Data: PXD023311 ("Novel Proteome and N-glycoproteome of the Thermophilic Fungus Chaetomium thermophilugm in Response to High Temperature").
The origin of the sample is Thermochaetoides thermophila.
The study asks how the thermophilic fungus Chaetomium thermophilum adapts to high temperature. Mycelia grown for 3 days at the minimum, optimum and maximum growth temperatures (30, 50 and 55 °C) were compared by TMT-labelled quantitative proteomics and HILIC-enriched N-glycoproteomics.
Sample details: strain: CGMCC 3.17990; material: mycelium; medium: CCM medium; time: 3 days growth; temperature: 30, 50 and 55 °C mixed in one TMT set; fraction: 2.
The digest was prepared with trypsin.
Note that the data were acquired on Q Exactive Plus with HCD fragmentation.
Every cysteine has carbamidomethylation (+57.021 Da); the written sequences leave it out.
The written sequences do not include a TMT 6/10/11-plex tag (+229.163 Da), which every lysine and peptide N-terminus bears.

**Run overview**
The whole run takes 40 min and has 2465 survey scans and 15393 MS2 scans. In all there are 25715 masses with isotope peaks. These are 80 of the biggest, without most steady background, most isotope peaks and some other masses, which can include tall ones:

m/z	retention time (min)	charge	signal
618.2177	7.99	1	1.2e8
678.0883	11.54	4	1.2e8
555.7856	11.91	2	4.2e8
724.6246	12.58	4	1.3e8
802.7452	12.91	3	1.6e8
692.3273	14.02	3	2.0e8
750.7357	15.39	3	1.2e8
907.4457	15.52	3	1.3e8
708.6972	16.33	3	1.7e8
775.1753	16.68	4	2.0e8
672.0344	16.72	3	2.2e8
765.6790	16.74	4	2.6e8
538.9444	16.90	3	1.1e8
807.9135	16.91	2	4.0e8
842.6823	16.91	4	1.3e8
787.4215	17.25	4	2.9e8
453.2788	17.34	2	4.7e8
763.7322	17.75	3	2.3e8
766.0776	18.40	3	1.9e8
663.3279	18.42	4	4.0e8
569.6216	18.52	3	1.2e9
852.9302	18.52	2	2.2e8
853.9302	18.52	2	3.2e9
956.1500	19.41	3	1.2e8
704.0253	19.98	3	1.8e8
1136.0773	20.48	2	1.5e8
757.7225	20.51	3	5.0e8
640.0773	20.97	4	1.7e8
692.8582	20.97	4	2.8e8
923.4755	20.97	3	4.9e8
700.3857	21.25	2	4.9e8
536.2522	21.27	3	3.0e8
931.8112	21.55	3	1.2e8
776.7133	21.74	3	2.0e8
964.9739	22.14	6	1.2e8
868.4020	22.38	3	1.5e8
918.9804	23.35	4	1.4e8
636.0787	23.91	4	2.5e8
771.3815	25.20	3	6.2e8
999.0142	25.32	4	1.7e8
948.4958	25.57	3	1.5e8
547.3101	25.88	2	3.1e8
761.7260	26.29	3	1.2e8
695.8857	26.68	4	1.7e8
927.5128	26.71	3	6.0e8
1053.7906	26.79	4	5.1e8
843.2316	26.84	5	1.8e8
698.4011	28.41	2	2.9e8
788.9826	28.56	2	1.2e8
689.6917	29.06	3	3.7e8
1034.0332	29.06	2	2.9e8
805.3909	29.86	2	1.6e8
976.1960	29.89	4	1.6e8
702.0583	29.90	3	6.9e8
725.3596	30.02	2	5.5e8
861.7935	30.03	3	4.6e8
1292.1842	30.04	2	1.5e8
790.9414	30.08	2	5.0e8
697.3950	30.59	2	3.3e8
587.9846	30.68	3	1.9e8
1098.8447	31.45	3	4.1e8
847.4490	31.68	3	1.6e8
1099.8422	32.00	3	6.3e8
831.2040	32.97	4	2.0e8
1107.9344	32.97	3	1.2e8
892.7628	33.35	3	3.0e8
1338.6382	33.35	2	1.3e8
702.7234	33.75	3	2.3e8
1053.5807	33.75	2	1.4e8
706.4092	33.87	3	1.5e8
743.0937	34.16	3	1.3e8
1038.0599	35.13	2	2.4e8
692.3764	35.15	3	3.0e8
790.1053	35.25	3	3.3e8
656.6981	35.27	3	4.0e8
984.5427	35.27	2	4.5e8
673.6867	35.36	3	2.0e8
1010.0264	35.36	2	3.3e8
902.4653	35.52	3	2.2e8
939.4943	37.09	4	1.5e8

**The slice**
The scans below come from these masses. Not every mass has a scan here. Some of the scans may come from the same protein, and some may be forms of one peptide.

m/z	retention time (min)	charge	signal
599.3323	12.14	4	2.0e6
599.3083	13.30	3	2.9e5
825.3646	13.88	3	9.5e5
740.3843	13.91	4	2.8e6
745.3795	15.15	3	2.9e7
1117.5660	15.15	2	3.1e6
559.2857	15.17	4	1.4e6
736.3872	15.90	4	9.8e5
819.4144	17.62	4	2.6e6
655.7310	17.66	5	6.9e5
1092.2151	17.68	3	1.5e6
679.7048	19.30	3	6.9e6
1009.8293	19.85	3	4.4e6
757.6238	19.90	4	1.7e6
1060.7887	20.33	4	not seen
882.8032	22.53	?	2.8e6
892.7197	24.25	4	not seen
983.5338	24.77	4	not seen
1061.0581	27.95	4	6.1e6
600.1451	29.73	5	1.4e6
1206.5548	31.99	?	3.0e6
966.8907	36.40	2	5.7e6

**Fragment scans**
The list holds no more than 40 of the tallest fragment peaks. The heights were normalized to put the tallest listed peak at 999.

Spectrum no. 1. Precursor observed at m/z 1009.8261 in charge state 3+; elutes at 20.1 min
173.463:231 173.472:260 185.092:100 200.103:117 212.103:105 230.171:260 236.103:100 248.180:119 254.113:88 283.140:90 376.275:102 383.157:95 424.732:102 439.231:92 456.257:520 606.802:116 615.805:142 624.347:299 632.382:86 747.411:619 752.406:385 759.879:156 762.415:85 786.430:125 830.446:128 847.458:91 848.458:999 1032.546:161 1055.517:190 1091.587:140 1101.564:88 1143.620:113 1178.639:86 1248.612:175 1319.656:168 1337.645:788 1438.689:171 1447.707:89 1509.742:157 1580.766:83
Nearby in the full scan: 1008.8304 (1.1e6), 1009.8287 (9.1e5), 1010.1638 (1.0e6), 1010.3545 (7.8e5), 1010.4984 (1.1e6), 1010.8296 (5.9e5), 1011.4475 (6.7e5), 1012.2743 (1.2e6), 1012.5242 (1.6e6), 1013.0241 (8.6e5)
Peak assignments: {"456.257": "y4", "624.347": "y6 +PA", "752.406": "y7 +Q", "1055.517": "y10 +STD", "1337.645": "y13 +PNA", "1438.689": "y14 +T", "1509.742": "y15 +A", "1580.766": "y16 +A", "632.382": "b4", "747.411": "b5 +D", "848.458": "b6 +T", "1032.546": "b8 +PS", "1248.612": "b10 +SE", "1319.656": "b11 +A", "1447.707": "b12 +Q", "439.231": "y4-NH3", "830.446": "b6-H2O", "1101.564": "b9-H2O", "185.092": "internal PS", "200.103": "internal AQ", "212.103": "internal PN", "283.140": "internal PNA", "230.171": "whole tag"}
Rank 1: TSLTDTPSSEAQAATPNASTDQPAPPSR (0.99)
Protein: Phosphoinositide phospholipase C (CTHT_0023720, G0S514, Chaetomium thermophilum)

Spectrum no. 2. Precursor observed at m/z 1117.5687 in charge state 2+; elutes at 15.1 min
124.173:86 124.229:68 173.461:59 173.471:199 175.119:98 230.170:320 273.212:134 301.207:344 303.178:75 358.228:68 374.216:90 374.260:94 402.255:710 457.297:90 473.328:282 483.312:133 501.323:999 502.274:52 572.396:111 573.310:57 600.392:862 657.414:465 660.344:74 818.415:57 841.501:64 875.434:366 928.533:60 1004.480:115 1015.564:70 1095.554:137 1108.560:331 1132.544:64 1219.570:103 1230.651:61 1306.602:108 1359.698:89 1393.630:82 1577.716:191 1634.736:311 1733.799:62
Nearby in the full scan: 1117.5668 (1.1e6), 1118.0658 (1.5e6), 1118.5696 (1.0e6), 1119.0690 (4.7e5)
Peak assignments: {"175.119": "y1 +R", "303.178": "y3 +AG", "374.216": "y4 +A", "502.274": "y5 +Q", "573.310": "y6 +A", "660.344": "y7 +S", "818.415": "y9 +GT", "875.434": "y10 +G", "1004.480": "y11 +E", "1132.544": "y12 +Q", "1219.570": "y13 +S", "1306.602": "y14 +S", "1393.630": "y15 +S", "1577.716": "y17 +PS", "1634.736": "y18 +G", "1733.799": "y19 +V", "301.207": "b1 +A", "402.255": "b2 +T", "501.323": "b3 +V", "600.392": "b4 +V", "657.414": "b5 +G", "841.501": "b7 +PS", "928.533": "b8 +S", "1015.564": "b9 +S", "1230.651": "b11 +SQ", "1359.698": "b12 +E", "483.312": "b3-H2O", "273.212": "a1", "374.260": "a2", "473.328": "a3", "572.396": "a4", "1108.560": "prec-H2O^2+", "230.170": "whole tag"}
Rank 1: ATVVGPSSSSQEGGTSAQAAGR (0.99)
Protein: Putative nuclear fusion protein (CTHT_0053160, G0SDV8, Chaetomium thermophilum)

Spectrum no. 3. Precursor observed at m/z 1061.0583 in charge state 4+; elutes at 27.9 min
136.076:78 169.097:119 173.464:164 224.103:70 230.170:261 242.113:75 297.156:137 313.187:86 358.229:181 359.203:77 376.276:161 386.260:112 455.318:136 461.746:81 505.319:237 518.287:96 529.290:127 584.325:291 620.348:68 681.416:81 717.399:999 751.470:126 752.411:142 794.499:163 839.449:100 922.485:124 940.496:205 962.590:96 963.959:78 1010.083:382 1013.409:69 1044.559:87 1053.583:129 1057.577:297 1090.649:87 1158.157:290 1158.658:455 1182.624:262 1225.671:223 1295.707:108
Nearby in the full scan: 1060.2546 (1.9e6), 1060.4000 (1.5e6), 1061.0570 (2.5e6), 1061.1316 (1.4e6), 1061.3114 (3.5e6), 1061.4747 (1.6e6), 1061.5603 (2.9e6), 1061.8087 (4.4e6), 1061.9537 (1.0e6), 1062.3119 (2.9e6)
Peak assignments: {"376.276": "y1 +K", "505.319": "y2 +E", "620.348": "y3 +D", "717.399": "y4 +P", "359.203": "y4^2+", "1057.577": "y8", "529.290": "y8^2+", "1225.671": "y10 +PA", "1010.083": "y15^2+", "1158.157": "y18^2+ +PAQ", "358.229": "b1 +Q", "584.325": "b3 +PE", "752.411": "b5 +PA", "839.449": "b6 +S", "940.496": "b7 +T", "1053.583": "b8 +I", "1182.624": "b9 +E", "1295.707": "b10 +L", "922.485": "b7-H2O", "169.097": "internal PA", "224.103": "internal PGS-H2O", "242.113": "internal PGS", "297.156": "internal PAQ", "455.318": "internal PK", "681.416": "internal PKPE", "751.470": "internal PAQPK", "794.499": "internal PKPEL", "230.170": "whole tag", "1158.658": "y18^2+ iso1"}
Rank 1: QPEPASTIELTDGDNEPAQPKPELPAPGSVPDEK (0.90)
Protein: Uncharacterized protein (CTHT_0069290, G0SHA3, Chaetomium thermophilum)

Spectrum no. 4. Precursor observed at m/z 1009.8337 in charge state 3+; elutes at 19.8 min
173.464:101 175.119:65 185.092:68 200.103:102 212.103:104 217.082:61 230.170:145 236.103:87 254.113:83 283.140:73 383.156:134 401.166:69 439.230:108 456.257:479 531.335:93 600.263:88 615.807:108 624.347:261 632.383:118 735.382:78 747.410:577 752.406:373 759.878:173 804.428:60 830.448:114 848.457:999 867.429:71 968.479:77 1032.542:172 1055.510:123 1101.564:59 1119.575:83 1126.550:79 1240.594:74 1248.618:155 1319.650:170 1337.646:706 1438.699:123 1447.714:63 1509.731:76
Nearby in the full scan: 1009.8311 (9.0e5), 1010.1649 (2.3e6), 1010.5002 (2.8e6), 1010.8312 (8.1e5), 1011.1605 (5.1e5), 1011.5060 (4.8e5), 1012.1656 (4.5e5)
The same precursor as scan 1 and at about the same time. Shared peaks include that scan's b12, y4, y6, y7, y10, y13, y14 and y15.
Peak assignments: {"175.119": "y1 +R", "456.257": "y4 +PPS", "624.347": "y6 +PA", "752.406": "y7 +Q", "867.429": "y8 +D", "968.479": "y9 +T", "1055.510": "y10 +S", "1126.550": "y11 +A", "1240.594": "y12 +N", "1337.646": "y13 +P", "1438.699": "y14 +T", "1509.731": "y15 +A", "531.335": "b3 +TSL", "632.383": "b4 +T", "747.410": "b5 +D", "848.457": "b6 +T", "1032.542": "b8 +PS", "1119.575": "b9 +S", "1248.618": "b10 +E", "1319.650": "b11 +A", "1447.714": "b12 +Q", "439.230": "y4-NH3", "735.382": "y7-NH3", "830.448": "b6-H2O", "1101.564": "b9-H2O", "185.092": "internal PS", "200.103": "internal AQ", "212.103": "internal PN", "217.082": "internal TD", "283.140": "internal PNA", "401.166": "internal DTPS", "600.263": "internal PSSEAQ", "230.170": "whole tag"}
Rank 1: TSLTDTPSSEAQAATPNASTDQPAPPSR (0.99)
Protein: Phosphoinositide phospholipase C (CTHT_0023720, G0S514, Chaetomium thermophilum)

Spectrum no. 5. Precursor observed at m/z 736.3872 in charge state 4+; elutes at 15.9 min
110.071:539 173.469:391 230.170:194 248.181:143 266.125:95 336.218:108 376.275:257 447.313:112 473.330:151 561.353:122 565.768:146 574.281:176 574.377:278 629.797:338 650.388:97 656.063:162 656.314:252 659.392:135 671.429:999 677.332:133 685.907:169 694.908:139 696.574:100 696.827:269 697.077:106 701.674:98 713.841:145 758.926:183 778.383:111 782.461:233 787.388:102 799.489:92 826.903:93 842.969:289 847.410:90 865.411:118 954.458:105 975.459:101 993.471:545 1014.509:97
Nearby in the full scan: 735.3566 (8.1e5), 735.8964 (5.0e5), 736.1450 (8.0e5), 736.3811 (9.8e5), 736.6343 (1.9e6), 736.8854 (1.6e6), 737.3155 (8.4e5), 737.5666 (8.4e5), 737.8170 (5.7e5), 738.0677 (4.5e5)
Peak assignments: {"376.275": "y1 +K", "574.377": "y3 +PT", "671.429": "y4 +P", "336.218": "y4^2+", "799.489": "y5 +Q", "758.926": "y11^2+", "842.969": "y13^2+ +PA", "677.332": "b4", "778.383": "b5 +T", "865.411": "b6 +S", "993.471": "b7 +Q", "565.768": "b8^2+ +H", "629.797": "b9^2+ +Q", "713.841": "b11^2+ +PA", "954.458": "b15^2+", "782.461": "y5-NH3", "975.459": "b7-H2O", "266.125": "internal QH", "110.071": "immonium H", "230.170": "whole tag"}
Rank 1: QMGMTSQHQPAPQQQHVQPPTK (0.99)
Protein: 2,5-diamino-6-ribosylamino-4(3H)-pyrimidinone 5'-phosphate reductase (CTHT_0033310, G0S5K8, Chaetomium thermophilum)

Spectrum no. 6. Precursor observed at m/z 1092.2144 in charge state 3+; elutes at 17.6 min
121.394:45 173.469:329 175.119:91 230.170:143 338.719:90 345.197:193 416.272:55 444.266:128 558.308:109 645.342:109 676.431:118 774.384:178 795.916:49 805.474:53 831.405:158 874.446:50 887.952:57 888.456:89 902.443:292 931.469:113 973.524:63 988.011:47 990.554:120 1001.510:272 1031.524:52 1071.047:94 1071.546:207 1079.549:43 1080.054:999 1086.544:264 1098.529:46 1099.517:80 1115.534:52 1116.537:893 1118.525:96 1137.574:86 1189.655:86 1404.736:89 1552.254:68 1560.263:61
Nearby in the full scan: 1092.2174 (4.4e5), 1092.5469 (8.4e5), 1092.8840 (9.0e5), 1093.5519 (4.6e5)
Peak assignments: {"175.119": "y1 +R", "676.431": "y4 +GSK", "338.719": "y4^2+", "805.474": "y5 +E", "990.554": "y7 +GQ", "1189.655": "y9 +AQ", "1404.736": "y11 +SQ", "887.952": "y15^2+", "931.469": "y16^2+ +S", "988.011": "y17^2+ +L", "1031.524": "y18^2+ +S", "1080.054": "y19^2+ +P", "1137.574": "y20^2+ +D", "345.197": "b1 +D", "444.266": "b2 +V", "558.308": "b3 +N", "645.342": "b4 +S", "774.384": "b5 +E", "831.405": "b6 +G", "902.443": "b7 +A", "1001.510": "b8 +V", "1116.537": "b9 +D", "973.524": "y7-NH3", "1071.047": "y19-H2O^2+", "1071.546": "y19-NH3^2+", "1098.529": "b9-H2O", "1099.517": "b9-NH3", "416.272": "a2", "874.446": "a7", "1086.544": "prec-NH3^3+", "230.170": "whole tag", "888.456": "y15^2+ iso1"}
Rank 1: DVNSEGAVDPSLSGQGQSQAQGQEGSKR (0.99)
Protein: Uncharacterized protein (CTHT_0050820, G0SD50, Chaetomium thermophilum)

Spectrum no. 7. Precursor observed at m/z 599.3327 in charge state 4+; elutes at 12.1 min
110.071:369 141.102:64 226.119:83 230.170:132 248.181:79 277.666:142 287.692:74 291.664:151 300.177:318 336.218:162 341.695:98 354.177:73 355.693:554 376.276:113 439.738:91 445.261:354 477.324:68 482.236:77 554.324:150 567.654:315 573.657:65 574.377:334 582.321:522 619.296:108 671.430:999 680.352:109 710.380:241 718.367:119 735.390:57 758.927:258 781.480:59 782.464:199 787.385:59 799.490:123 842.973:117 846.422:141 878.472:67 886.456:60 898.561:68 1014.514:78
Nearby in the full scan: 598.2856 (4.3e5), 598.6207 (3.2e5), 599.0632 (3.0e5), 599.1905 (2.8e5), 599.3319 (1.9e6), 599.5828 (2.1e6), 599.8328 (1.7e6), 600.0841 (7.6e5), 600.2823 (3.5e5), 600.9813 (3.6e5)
Relative to scan 5, the neutral mass is about 548.22 Da lighter. The peaks in common include scan 5's y1, y3, y4, y4^2+, y5, y11^2+ and y13^2+. Shifted by that mass, divided by the ion's charge: scan 5's b7 to 445.261 (b2 here), b8^2+ to 291.664 (b3^2+ here), b9^2+ to 355.693 (b4^2+ here), b11^2+ to 439.738 (b6^2+ here), b15^2+ to 680.352 (b10^2+ here).
Peak assignments: {"376.276": "y1 +K", "477.324": "y2 +T", "574.377": "y3 +P", "287.692": "y3^2+", "671.430": "y4 +P", "336.218": "y4^2+", "799.490": "y5 +Q", "898.561": "y6 +V", "758.927": "y11^2+", "842.973": "y13^2+ +PA", "445.261": "b2 +SQ", "582.321": "b3 +H", "291.664": "b3^2+", "710.380": "b4 +Q", "355.693": "b4^2+", "878.472": "b6 +PA", "439.738": "b6^2+", "680.352": "b10^2+", "781.480": "y5-H2O", "782.464": "y5-NH3", "554.324": "a3", "226.119": "internal QP", "354.177": "internal PQQ", "482.236": "internal PQQQ", "619.296": "internal PQQQH", "718.367": "internal PQQQHV", "110.071": "immonium H", "230.170": "whole tag"}
Rank 1: SQHQPAPQQQHVQPPTK (0.99)
Protein: 2,5-diamino-6-ribosylamino-4(3H)-pyrimidinone 5'-phosphate reductase (CTHT_0033310, G0S5K8, Chaetomium thermophilum)

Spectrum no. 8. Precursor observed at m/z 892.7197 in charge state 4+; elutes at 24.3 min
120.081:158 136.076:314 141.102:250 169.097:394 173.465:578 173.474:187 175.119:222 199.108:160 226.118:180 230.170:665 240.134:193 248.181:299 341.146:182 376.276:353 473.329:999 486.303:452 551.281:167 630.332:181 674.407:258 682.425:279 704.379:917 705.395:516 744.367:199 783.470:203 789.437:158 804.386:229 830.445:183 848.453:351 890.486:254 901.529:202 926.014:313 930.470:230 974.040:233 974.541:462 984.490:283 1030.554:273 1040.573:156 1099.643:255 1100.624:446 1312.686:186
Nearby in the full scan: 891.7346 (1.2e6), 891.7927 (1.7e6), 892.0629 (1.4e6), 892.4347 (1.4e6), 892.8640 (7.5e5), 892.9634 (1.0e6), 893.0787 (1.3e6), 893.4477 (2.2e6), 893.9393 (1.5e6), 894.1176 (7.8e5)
Peak assignments: {"376.276": "y1 +K", "473.329": "y2 +P", "674.407": "y4 +SN", "789.437": "y5 +N[+0.9840]", "890.486": "y6 +T", "1100.624": "y8 +PI", "926.014": "y16^2+", "974.541": "y17^2+ +P", "704.379": "b5", "930.470": "b7 +PE", "341.146": "internal PEN", "230.170": "whole tag"}
Rank 1: NTTSAPENSSSTTLPPPSTAPTVPITN[+0.9840]SNPK (0.85); alternatively none of these (0.15)
Protein: Putative transcription factor (CTHT_0051900, G0SDI4, Chaetomium thermophilum)

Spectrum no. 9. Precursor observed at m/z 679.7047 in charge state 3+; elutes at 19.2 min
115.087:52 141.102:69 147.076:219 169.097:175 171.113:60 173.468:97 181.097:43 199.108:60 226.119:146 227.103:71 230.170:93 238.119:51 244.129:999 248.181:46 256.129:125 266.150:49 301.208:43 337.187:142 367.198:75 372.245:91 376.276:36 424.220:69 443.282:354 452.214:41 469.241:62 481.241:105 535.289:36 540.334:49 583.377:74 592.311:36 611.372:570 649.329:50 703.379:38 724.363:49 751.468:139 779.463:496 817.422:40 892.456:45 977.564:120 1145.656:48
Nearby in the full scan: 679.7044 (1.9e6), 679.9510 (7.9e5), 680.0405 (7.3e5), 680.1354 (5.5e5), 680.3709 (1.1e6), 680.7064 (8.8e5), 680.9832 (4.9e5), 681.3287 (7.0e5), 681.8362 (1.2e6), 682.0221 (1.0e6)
Peak assignments: {"147.076": "y1 +Q", "244.129": "y2 +P", "469.241": "y4 +PQ", "724.363": "y7 +PAS", "892.456": "y9 +PA", "301.208": "b1 +A", "372.245": "b2 +A", "443.282": "b3 +A", "540.334": "b4 +P", "611.372": "b5 +A", "779.463": "b7 +PA", "977.564": "b9 +PT", "1145.656": "b11 +PA", "226.119": "y2-H2O", "227.103": "y2-NH3", "452.214": "y4-NH3", "583.377": "a5", "751.468": "a7", "141.102": "internal AP-CO", "169.097": "internal AP", "171.113": "internal PT-CO", "181.097": "internal PT-H2O", "199.108": "internal PT", "238.119": "internal PAS-H2O", "256.129": "internal PAS", "266.150": "internal PAP", "337.187": "internal APAP", "367.198": "internal PAPT", "424.220": "internal PAPAS", "481.241": "internal PASPQ", "535.289": "internal PAPAPT", "230.170": "whole tag"}
Rank 1: AAAPAPAPTPAPAPASPQPQ (0.99)
Protein: Pyruvate dehydrogenase complex protein X component, mitochondrial (CTHT_0025050, G0S5Q0, Chaetomium thermophilum)

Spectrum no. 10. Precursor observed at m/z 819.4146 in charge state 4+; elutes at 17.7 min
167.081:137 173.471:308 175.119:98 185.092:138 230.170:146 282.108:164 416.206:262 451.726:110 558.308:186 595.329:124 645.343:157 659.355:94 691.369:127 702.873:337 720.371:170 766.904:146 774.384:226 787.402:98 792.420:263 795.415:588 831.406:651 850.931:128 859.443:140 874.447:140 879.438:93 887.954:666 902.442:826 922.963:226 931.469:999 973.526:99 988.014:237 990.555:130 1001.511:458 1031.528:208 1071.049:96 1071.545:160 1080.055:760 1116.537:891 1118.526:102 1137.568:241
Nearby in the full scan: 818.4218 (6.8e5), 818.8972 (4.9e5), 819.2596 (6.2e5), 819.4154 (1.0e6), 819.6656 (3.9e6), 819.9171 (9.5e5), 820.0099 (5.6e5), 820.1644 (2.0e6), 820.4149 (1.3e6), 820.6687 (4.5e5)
Same neutral mass as scan 6, at another charge and at about the same time. Shared peaks include that scan's y1, y7, y15^2+, y16^2+, y17^2+, y18^2+, y19^2+ and y20^2+.
Peak assignments: {"175.119": "y1 +R", "990.555": "y7", "595.329": "y9^2+ +AQ", "659.355": "y10^2+ +Q", "702.873": "y11^2+ +S", "766.904": "y12^2+ +Q", "795.415": "y13^2+ +G", "859.443": "y14^2+ +Q", "887.954": "y15^2+ +G", "931.469": "y16^2+ +S", "988.014": "y17^2+ +L", "1031.528": "y18^2+ +S", "1080.055": "y19^2+ +P", "720.371": "y19^3+", "1137.568": "y20^2+ +D", "558.308": "b3 +DVN", "645.343": "b4 +S", "774.384": "b5 +E", "831.406": "b6 +G", "902.442": "b7 +A", "1001.511": "b8 +V", "1116.537": "b9 +D", "973.526": "y7-NH3", "850.931": "y14-NH3^2+", "879.438": "y15-NH3^2+", "922.963": "y16-NH3^2+", "1071.049": "y19-H2O^2+", "1071.545": "y19-NH3^2+", "874.447": "a7", "167.081": "internal PS-H2O", "185.092": "internal PS", "230.170": "whole tag"}
Rank 1: DVNSEGAVDPSLSGQGQSQAQGQEGSKR (0.99)
Protein: Uncharacterized protein (CTHT_0050820, G0SD50, Chaetomium thermophilum)

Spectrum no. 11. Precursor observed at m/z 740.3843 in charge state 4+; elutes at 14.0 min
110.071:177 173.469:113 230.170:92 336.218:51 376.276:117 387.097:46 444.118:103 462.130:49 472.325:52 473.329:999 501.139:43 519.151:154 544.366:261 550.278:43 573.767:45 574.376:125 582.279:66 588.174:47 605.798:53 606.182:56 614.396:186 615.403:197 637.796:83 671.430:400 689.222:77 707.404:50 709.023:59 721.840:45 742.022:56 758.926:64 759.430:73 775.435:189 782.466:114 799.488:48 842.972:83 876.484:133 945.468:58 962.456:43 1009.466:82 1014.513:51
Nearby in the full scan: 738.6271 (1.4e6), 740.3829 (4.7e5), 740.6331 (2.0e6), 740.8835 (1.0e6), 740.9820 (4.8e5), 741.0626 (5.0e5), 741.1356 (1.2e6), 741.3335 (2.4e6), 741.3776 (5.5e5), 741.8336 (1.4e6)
Peak assignments: {"376.276": "y1 +K", "574.376": "y3 +PT", "671.430": "y4 +P", "336.218": "y4^2+", "799.488": "y5 +Q", "758.926": "y11^2+", "842.972": "y13^2+ +PA", "1009.466": "b7", "573.767": "b8^2+ +H", "637.796": "b9^2+ +Q", "721.840": "b11^2+ +PA", "962.456": "b15^2+", "782.466": "y5-NH3", "945.468": "b7-CH4SO", "110.071": "immonium H", "230.170": "whole tag", "759.430": "y11^2+ iso1"}
Rank 1: QMGM[+15.9949]TSQHQPAPQQQHVQPPTK (0.50); alternatively QM[+15.9949]GMTSQHQPAPQQQHVQPPTK (0.40)
Same sequence; the site is what is uncertain.
Protein: 2,5-diamino-6-ribosylamino-4(3H)-pyrimidinone 5'-phosphate reductase (CTHT_0033310, G0S5K8, Chaetomium thermophilum)

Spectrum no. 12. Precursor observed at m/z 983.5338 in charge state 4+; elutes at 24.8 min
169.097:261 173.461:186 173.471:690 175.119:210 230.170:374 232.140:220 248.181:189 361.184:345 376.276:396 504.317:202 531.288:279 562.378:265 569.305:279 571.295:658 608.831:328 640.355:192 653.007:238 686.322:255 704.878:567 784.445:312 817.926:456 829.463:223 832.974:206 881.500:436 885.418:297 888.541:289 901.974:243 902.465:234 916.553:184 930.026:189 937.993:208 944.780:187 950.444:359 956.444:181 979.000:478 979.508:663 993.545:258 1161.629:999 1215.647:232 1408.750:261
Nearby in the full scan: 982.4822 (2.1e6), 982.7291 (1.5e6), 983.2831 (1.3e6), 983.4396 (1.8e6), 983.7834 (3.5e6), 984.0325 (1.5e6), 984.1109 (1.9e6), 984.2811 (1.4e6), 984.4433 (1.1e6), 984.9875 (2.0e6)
Peak assignments: {"175.119": "y1 +R", "569.305": "y5", "993.545": "y9", "1161.629": "y11 +PA", "784.445": "y15^2+", "832.974": "y16^2+ +P", "881.500": "y17^2+ +P", "930.026": "y18^2+ +P", "916.553": "b4", "640.355": "b7^2+ +PEH", "1408.750": "b8 +E", "704.878": "b8^2+", "817.926": "b10^2+ +PE", "901.974": "b12^2+ +PA", "979.000": "b14-H2O^2+", "979.508": "b14-NH3^2+", "169.097": "internal PA", "504.317": "internal PPPLV", "230.170": "whole tag"}
Rank 1: KEAEPEHEPEPAATPPPPPPLVPAPVVEPAPER at M+1 (0.90)
Protein: Putative myosin I binding protein (CTHT_0037770, G0S869, Chaetomium thermophilum)

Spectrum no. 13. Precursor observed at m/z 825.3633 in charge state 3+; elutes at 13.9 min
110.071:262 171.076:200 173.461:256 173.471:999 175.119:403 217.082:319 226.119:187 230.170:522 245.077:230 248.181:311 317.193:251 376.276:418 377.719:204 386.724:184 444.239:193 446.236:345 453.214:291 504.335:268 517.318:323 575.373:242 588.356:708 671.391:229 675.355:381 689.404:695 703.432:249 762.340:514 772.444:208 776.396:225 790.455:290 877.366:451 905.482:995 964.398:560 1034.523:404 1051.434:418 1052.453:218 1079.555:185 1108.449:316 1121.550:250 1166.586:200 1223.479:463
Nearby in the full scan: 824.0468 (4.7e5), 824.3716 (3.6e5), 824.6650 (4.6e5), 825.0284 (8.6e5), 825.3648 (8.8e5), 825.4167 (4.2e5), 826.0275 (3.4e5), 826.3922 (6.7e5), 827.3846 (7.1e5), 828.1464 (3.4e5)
Peak assignments: {"175.119": "y1 +R", "317.193": "y3 +AA", "446.236": "y4 +E", "762.340": "y7 +SND", "877.366": "y8 +D", "964.398": "y9 +S", "1051.434": "y10 +S", "1108.449": "y11 +G", "1223.479": "y12 +N[+0.9840]", "517.318": "b3 +VTS", "588.356": "b4 +A", "689.404": "b5 +T", "790.455": "b6 +T", "905.482": "b7 +D", "1034.523": "b8 +E", "1121.550": "b9 +S", "671.391": "b5-H2O", "772.444": "b6-H2O", "217.082": "internal TD", "245.077": "internal DE", "230.170": "whole tag"}
Rank 1: VTSATTDESEN[+0.9840]GSSDSNDEAAR at M+1 (0.90)
Protein: P-type Na(+) transporter (CTHT_0030720, G0S451, Chaetomium thermophilum)

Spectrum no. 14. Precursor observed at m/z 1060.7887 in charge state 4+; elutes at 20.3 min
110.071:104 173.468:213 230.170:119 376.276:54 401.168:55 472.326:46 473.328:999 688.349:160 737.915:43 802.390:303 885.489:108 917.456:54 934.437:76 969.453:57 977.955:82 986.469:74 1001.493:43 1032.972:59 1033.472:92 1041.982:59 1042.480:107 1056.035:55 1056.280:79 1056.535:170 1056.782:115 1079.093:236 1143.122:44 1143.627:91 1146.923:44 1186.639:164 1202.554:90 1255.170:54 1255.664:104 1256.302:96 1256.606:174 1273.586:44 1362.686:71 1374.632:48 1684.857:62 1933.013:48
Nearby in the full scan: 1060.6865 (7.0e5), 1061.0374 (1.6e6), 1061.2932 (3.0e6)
Peak assignments: {"376.276": "y1 +K", "473.328": "y2 +P", "885.489": "y6", "1079.093": "y18^2+", "1143.122": "y19^2+ +Q", "1186.639": "y20^2+ +S", "1255.170": "y21^2+ +H", "917.456": "y32^4+", "688.349": "b4", "802.390": "b5 +N", "986.469": "b7 +PS", "1202.554": "b9 +TD", "1273.586": "b10 +A", "1374.632": "b11 +T", "934.437": "b15^2+", "977.955": "b16^2+ +S", "1041.982": "b17^2+ +Q", "969.453": "b7-NH3", "1032.972": "b17-H2O^2+", "1033.472": "b17-NH3^2+", "1056.035": "prec-H2O^4+", "1056.280": "prec-NH3^4+", "401.168": "internal PSTD", "110.071": "immonium H", "230.170": "whole tag", "1042.480": "b17^2+ iso1", "1056.535": "prec-NH3^4+ iso1", "1056.782": "prec-NH3^4+ iso2", "1143.627": "y19^2+ iso1", "1255.664": "y21^2+ iso1"}
Rank 1: TNQDNPSTDATQVEHSQPTTVERPPPTPVPEADPK at M+1 (0.90)
Protein: Cyclin-like protein (CTHT_0021390, G0S3I6, Chaetomium thermophilum)

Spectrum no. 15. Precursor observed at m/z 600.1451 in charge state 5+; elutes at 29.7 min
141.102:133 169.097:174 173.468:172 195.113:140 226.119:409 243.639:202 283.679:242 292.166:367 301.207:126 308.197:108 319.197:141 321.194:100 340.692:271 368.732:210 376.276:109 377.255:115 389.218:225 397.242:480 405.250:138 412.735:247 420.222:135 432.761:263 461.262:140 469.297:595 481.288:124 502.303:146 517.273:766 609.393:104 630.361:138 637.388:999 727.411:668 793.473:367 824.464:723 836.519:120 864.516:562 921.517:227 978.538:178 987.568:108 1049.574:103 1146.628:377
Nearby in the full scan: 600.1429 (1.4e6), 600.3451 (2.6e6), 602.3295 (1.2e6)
Peak assignments: {"420.222": "y4", "517.273": "y5 +P", "630.361": "y6 +I", "727.411": "y7 +P", "824.464": "y8 +P", "412.735": "y8^2+", "921.517": "y9 +P", "461.262": "y9^2+", "978.538": "y10 +G", "1049.574": "y11 +A", "1146.628": "y12 +P", "301.207": "b1 +A", "469.297": "b3 +PA", "637.388": "b5 +PA", "793.473": "b7 +VG", "864.516": "b8 +A", "609.393": "a5", "836.519": "a8", "141.102": "internal PA-CO", "169.097": "internal PA", "195.113": "internal PP", "226.119": "internal GAP", "292.166": "internal PPP", "308.197": "internal PPI", "389.218": "internal PPPP", "405.250": "internal PPPI", "502.303": "internal PPPPI"}
Rank 1: APAPAVGAPPPPPPPPPIPAGPPPIPSSAR (0.90)
Protein: Putative myosin I binding protein (CTHT_0037770, G0S869, Chaetomium thermophilum)

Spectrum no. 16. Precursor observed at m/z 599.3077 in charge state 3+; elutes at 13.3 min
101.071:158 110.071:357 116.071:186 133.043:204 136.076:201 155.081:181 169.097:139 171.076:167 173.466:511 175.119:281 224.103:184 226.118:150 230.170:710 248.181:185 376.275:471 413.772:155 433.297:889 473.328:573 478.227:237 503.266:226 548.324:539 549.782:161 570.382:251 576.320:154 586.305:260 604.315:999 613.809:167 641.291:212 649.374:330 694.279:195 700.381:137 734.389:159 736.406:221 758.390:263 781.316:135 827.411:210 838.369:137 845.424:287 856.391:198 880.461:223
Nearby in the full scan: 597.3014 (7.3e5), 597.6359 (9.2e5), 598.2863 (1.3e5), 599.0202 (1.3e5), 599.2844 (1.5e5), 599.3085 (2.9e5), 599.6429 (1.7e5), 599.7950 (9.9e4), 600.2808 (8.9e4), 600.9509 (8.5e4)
Peak assignments: {"376.275": "y1 +K", "433.297": "y2 +G", "548.324": "y3 +D", "649.374": "y4 +T", "736.406": "y5 +S", "880.461": "y7 +GS", "503.266": "b3 +DAS", "604.315": "b4 +T", "758.390": "b6 +PG", "845.424": "b7 +S", "586.305": "b4-H2O", "827.411": "b7-H2O", "576.320": "a4", "155.081": "internal PG", "230.170": "whole tag"}
Rank 1: DASTPGSAGSSTDGK (0.99)
Protein: Uncharacterized protein (CTHT_0020530, G0S3C6, Chaetomium thermophilum)

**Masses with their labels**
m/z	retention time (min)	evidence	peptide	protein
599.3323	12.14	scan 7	SQHQPAPQQQHVQPPTK	2,5-diamino-6-ribosylamino-4(3H)-pyrimidinone 5'-phosphate reductase (G0S5K8)
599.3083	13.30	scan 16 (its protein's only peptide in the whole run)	DASTPGSAGSSTDGK	Uncharacterized protein (G0S3C6) (rests on one peptide)
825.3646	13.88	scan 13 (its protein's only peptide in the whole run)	VTSATTDESEN[+0.9840]GSSDSNDEAAR at M+1	P-type Na(+) transporter (G0S451) (rests on one peptide)
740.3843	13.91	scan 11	QMGM[+15.9949]TSQHQPAPQQQHVQPPTK (site uncertain)	2,5-diamino-6-ribosylamino-4(3H)-pyrimidinone 5'-phosphate reductase (G0S5K8)
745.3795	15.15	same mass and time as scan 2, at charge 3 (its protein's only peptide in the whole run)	ATVVGPSSSSQEGGTSAQAAGR	Putative nuclear fusion protein (G0SDV8) (rests on one peptide)
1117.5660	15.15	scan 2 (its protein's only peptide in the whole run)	ATVVGPSSSSQEGGTSAQAAGR	Putative nuclear fusion protein (G0SDV8) (rests on one peptide)
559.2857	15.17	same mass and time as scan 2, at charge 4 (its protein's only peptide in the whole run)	ATVVGPSSSSQEGGTSAQAAGR	Putative nuclear fusion protein (G0SDV8) (rests on one peptide)
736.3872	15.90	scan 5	QMGMTSQHQPAPQQQHVQPPTK	2,5-diamino-6-ribosylamino-4(3H)-pyrimidinone 5'-phosphate reductase (G0S5K8)
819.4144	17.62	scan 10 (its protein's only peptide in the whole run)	DVNSEGAVDPSLSGQGQSQAQGQEGSKR	Uncharacterized protein (G0SD50) (rests on one peptide)
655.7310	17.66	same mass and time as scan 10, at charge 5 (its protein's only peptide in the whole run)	DVNSEGAVDPSLSGQGQSQAQGQEGSKR	Uncharacterized protein (G0SD50) (rests on one peptide)
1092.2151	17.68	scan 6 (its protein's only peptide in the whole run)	DVNSEGAVDPSLSGQGQSQAQGQEGSKR	Uncharacterized protein (G0SD50) (rests on one peptide)
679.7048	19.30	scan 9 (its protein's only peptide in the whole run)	AAAPAPAPTPAPAPASPQPQ	CTHT_0025050 (rests on one peptide)
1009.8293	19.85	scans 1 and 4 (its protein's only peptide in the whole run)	TSLTDTPSSEAQAATPNASTDQPAPPSR	Phosphoinositide phospholipase C (G0S514) (rests on one peptide)
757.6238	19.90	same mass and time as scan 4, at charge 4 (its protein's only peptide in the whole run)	TSLTDTPSSEAQAATPNASTDQPAPPSR	Phosphoinositide phospholipase C (G0S514) (rests on one peptide)
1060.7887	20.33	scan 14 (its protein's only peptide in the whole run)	TNQDNPSTDATQVEHSQPTTVERPPPTPVPEADPK at M+1	Cyclin-like protein (G0S3I6) (rests on one peptide)
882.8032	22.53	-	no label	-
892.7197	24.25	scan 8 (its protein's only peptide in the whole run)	NTTSAPENSSSTTLPPPSTAPTVPITN[+0.9840]SNPK	Putative transcription factor (G0SDI4) (rests on one peptide)
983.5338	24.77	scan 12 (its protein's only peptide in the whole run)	KEAEPEHEPEPAATPPPPPPLVPAPVVEPAPER at M+1	Putative myosin I binding protein (G0S869) (rests on one peptide)
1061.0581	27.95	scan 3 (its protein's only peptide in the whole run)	QPEPASTIELTDGDNEPAQPKPELPAPGSVPDEK	Uncharacterized protein (G0SHA3) (rests on one peptide)
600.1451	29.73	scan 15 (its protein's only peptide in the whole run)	APAPAVGAPPPPPPPPPIPAGPPPIPSSAR	Putative myosin I binding protein (G0S869) (rests on one peptide)
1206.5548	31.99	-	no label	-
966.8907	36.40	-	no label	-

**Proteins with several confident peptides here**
- Scans 5, 7 and 11: 2 peptides of 2,5-diamino-6-ribosylamino-4(3H)-pyrimidinone 5'-phosphate reductase (CTHT_0033310, G0S5K8, Chaetomium thermophilum). These scans cover residues 1051-1072 of its 1122 residues.
- Scans 12 and 15: 2 peptides of Putative myosin I binding protein (CTHT_0037770, G0S869, Chaetomium thermophilum). These scans cover residues 77-109 and 653-682 of its 1215 residues.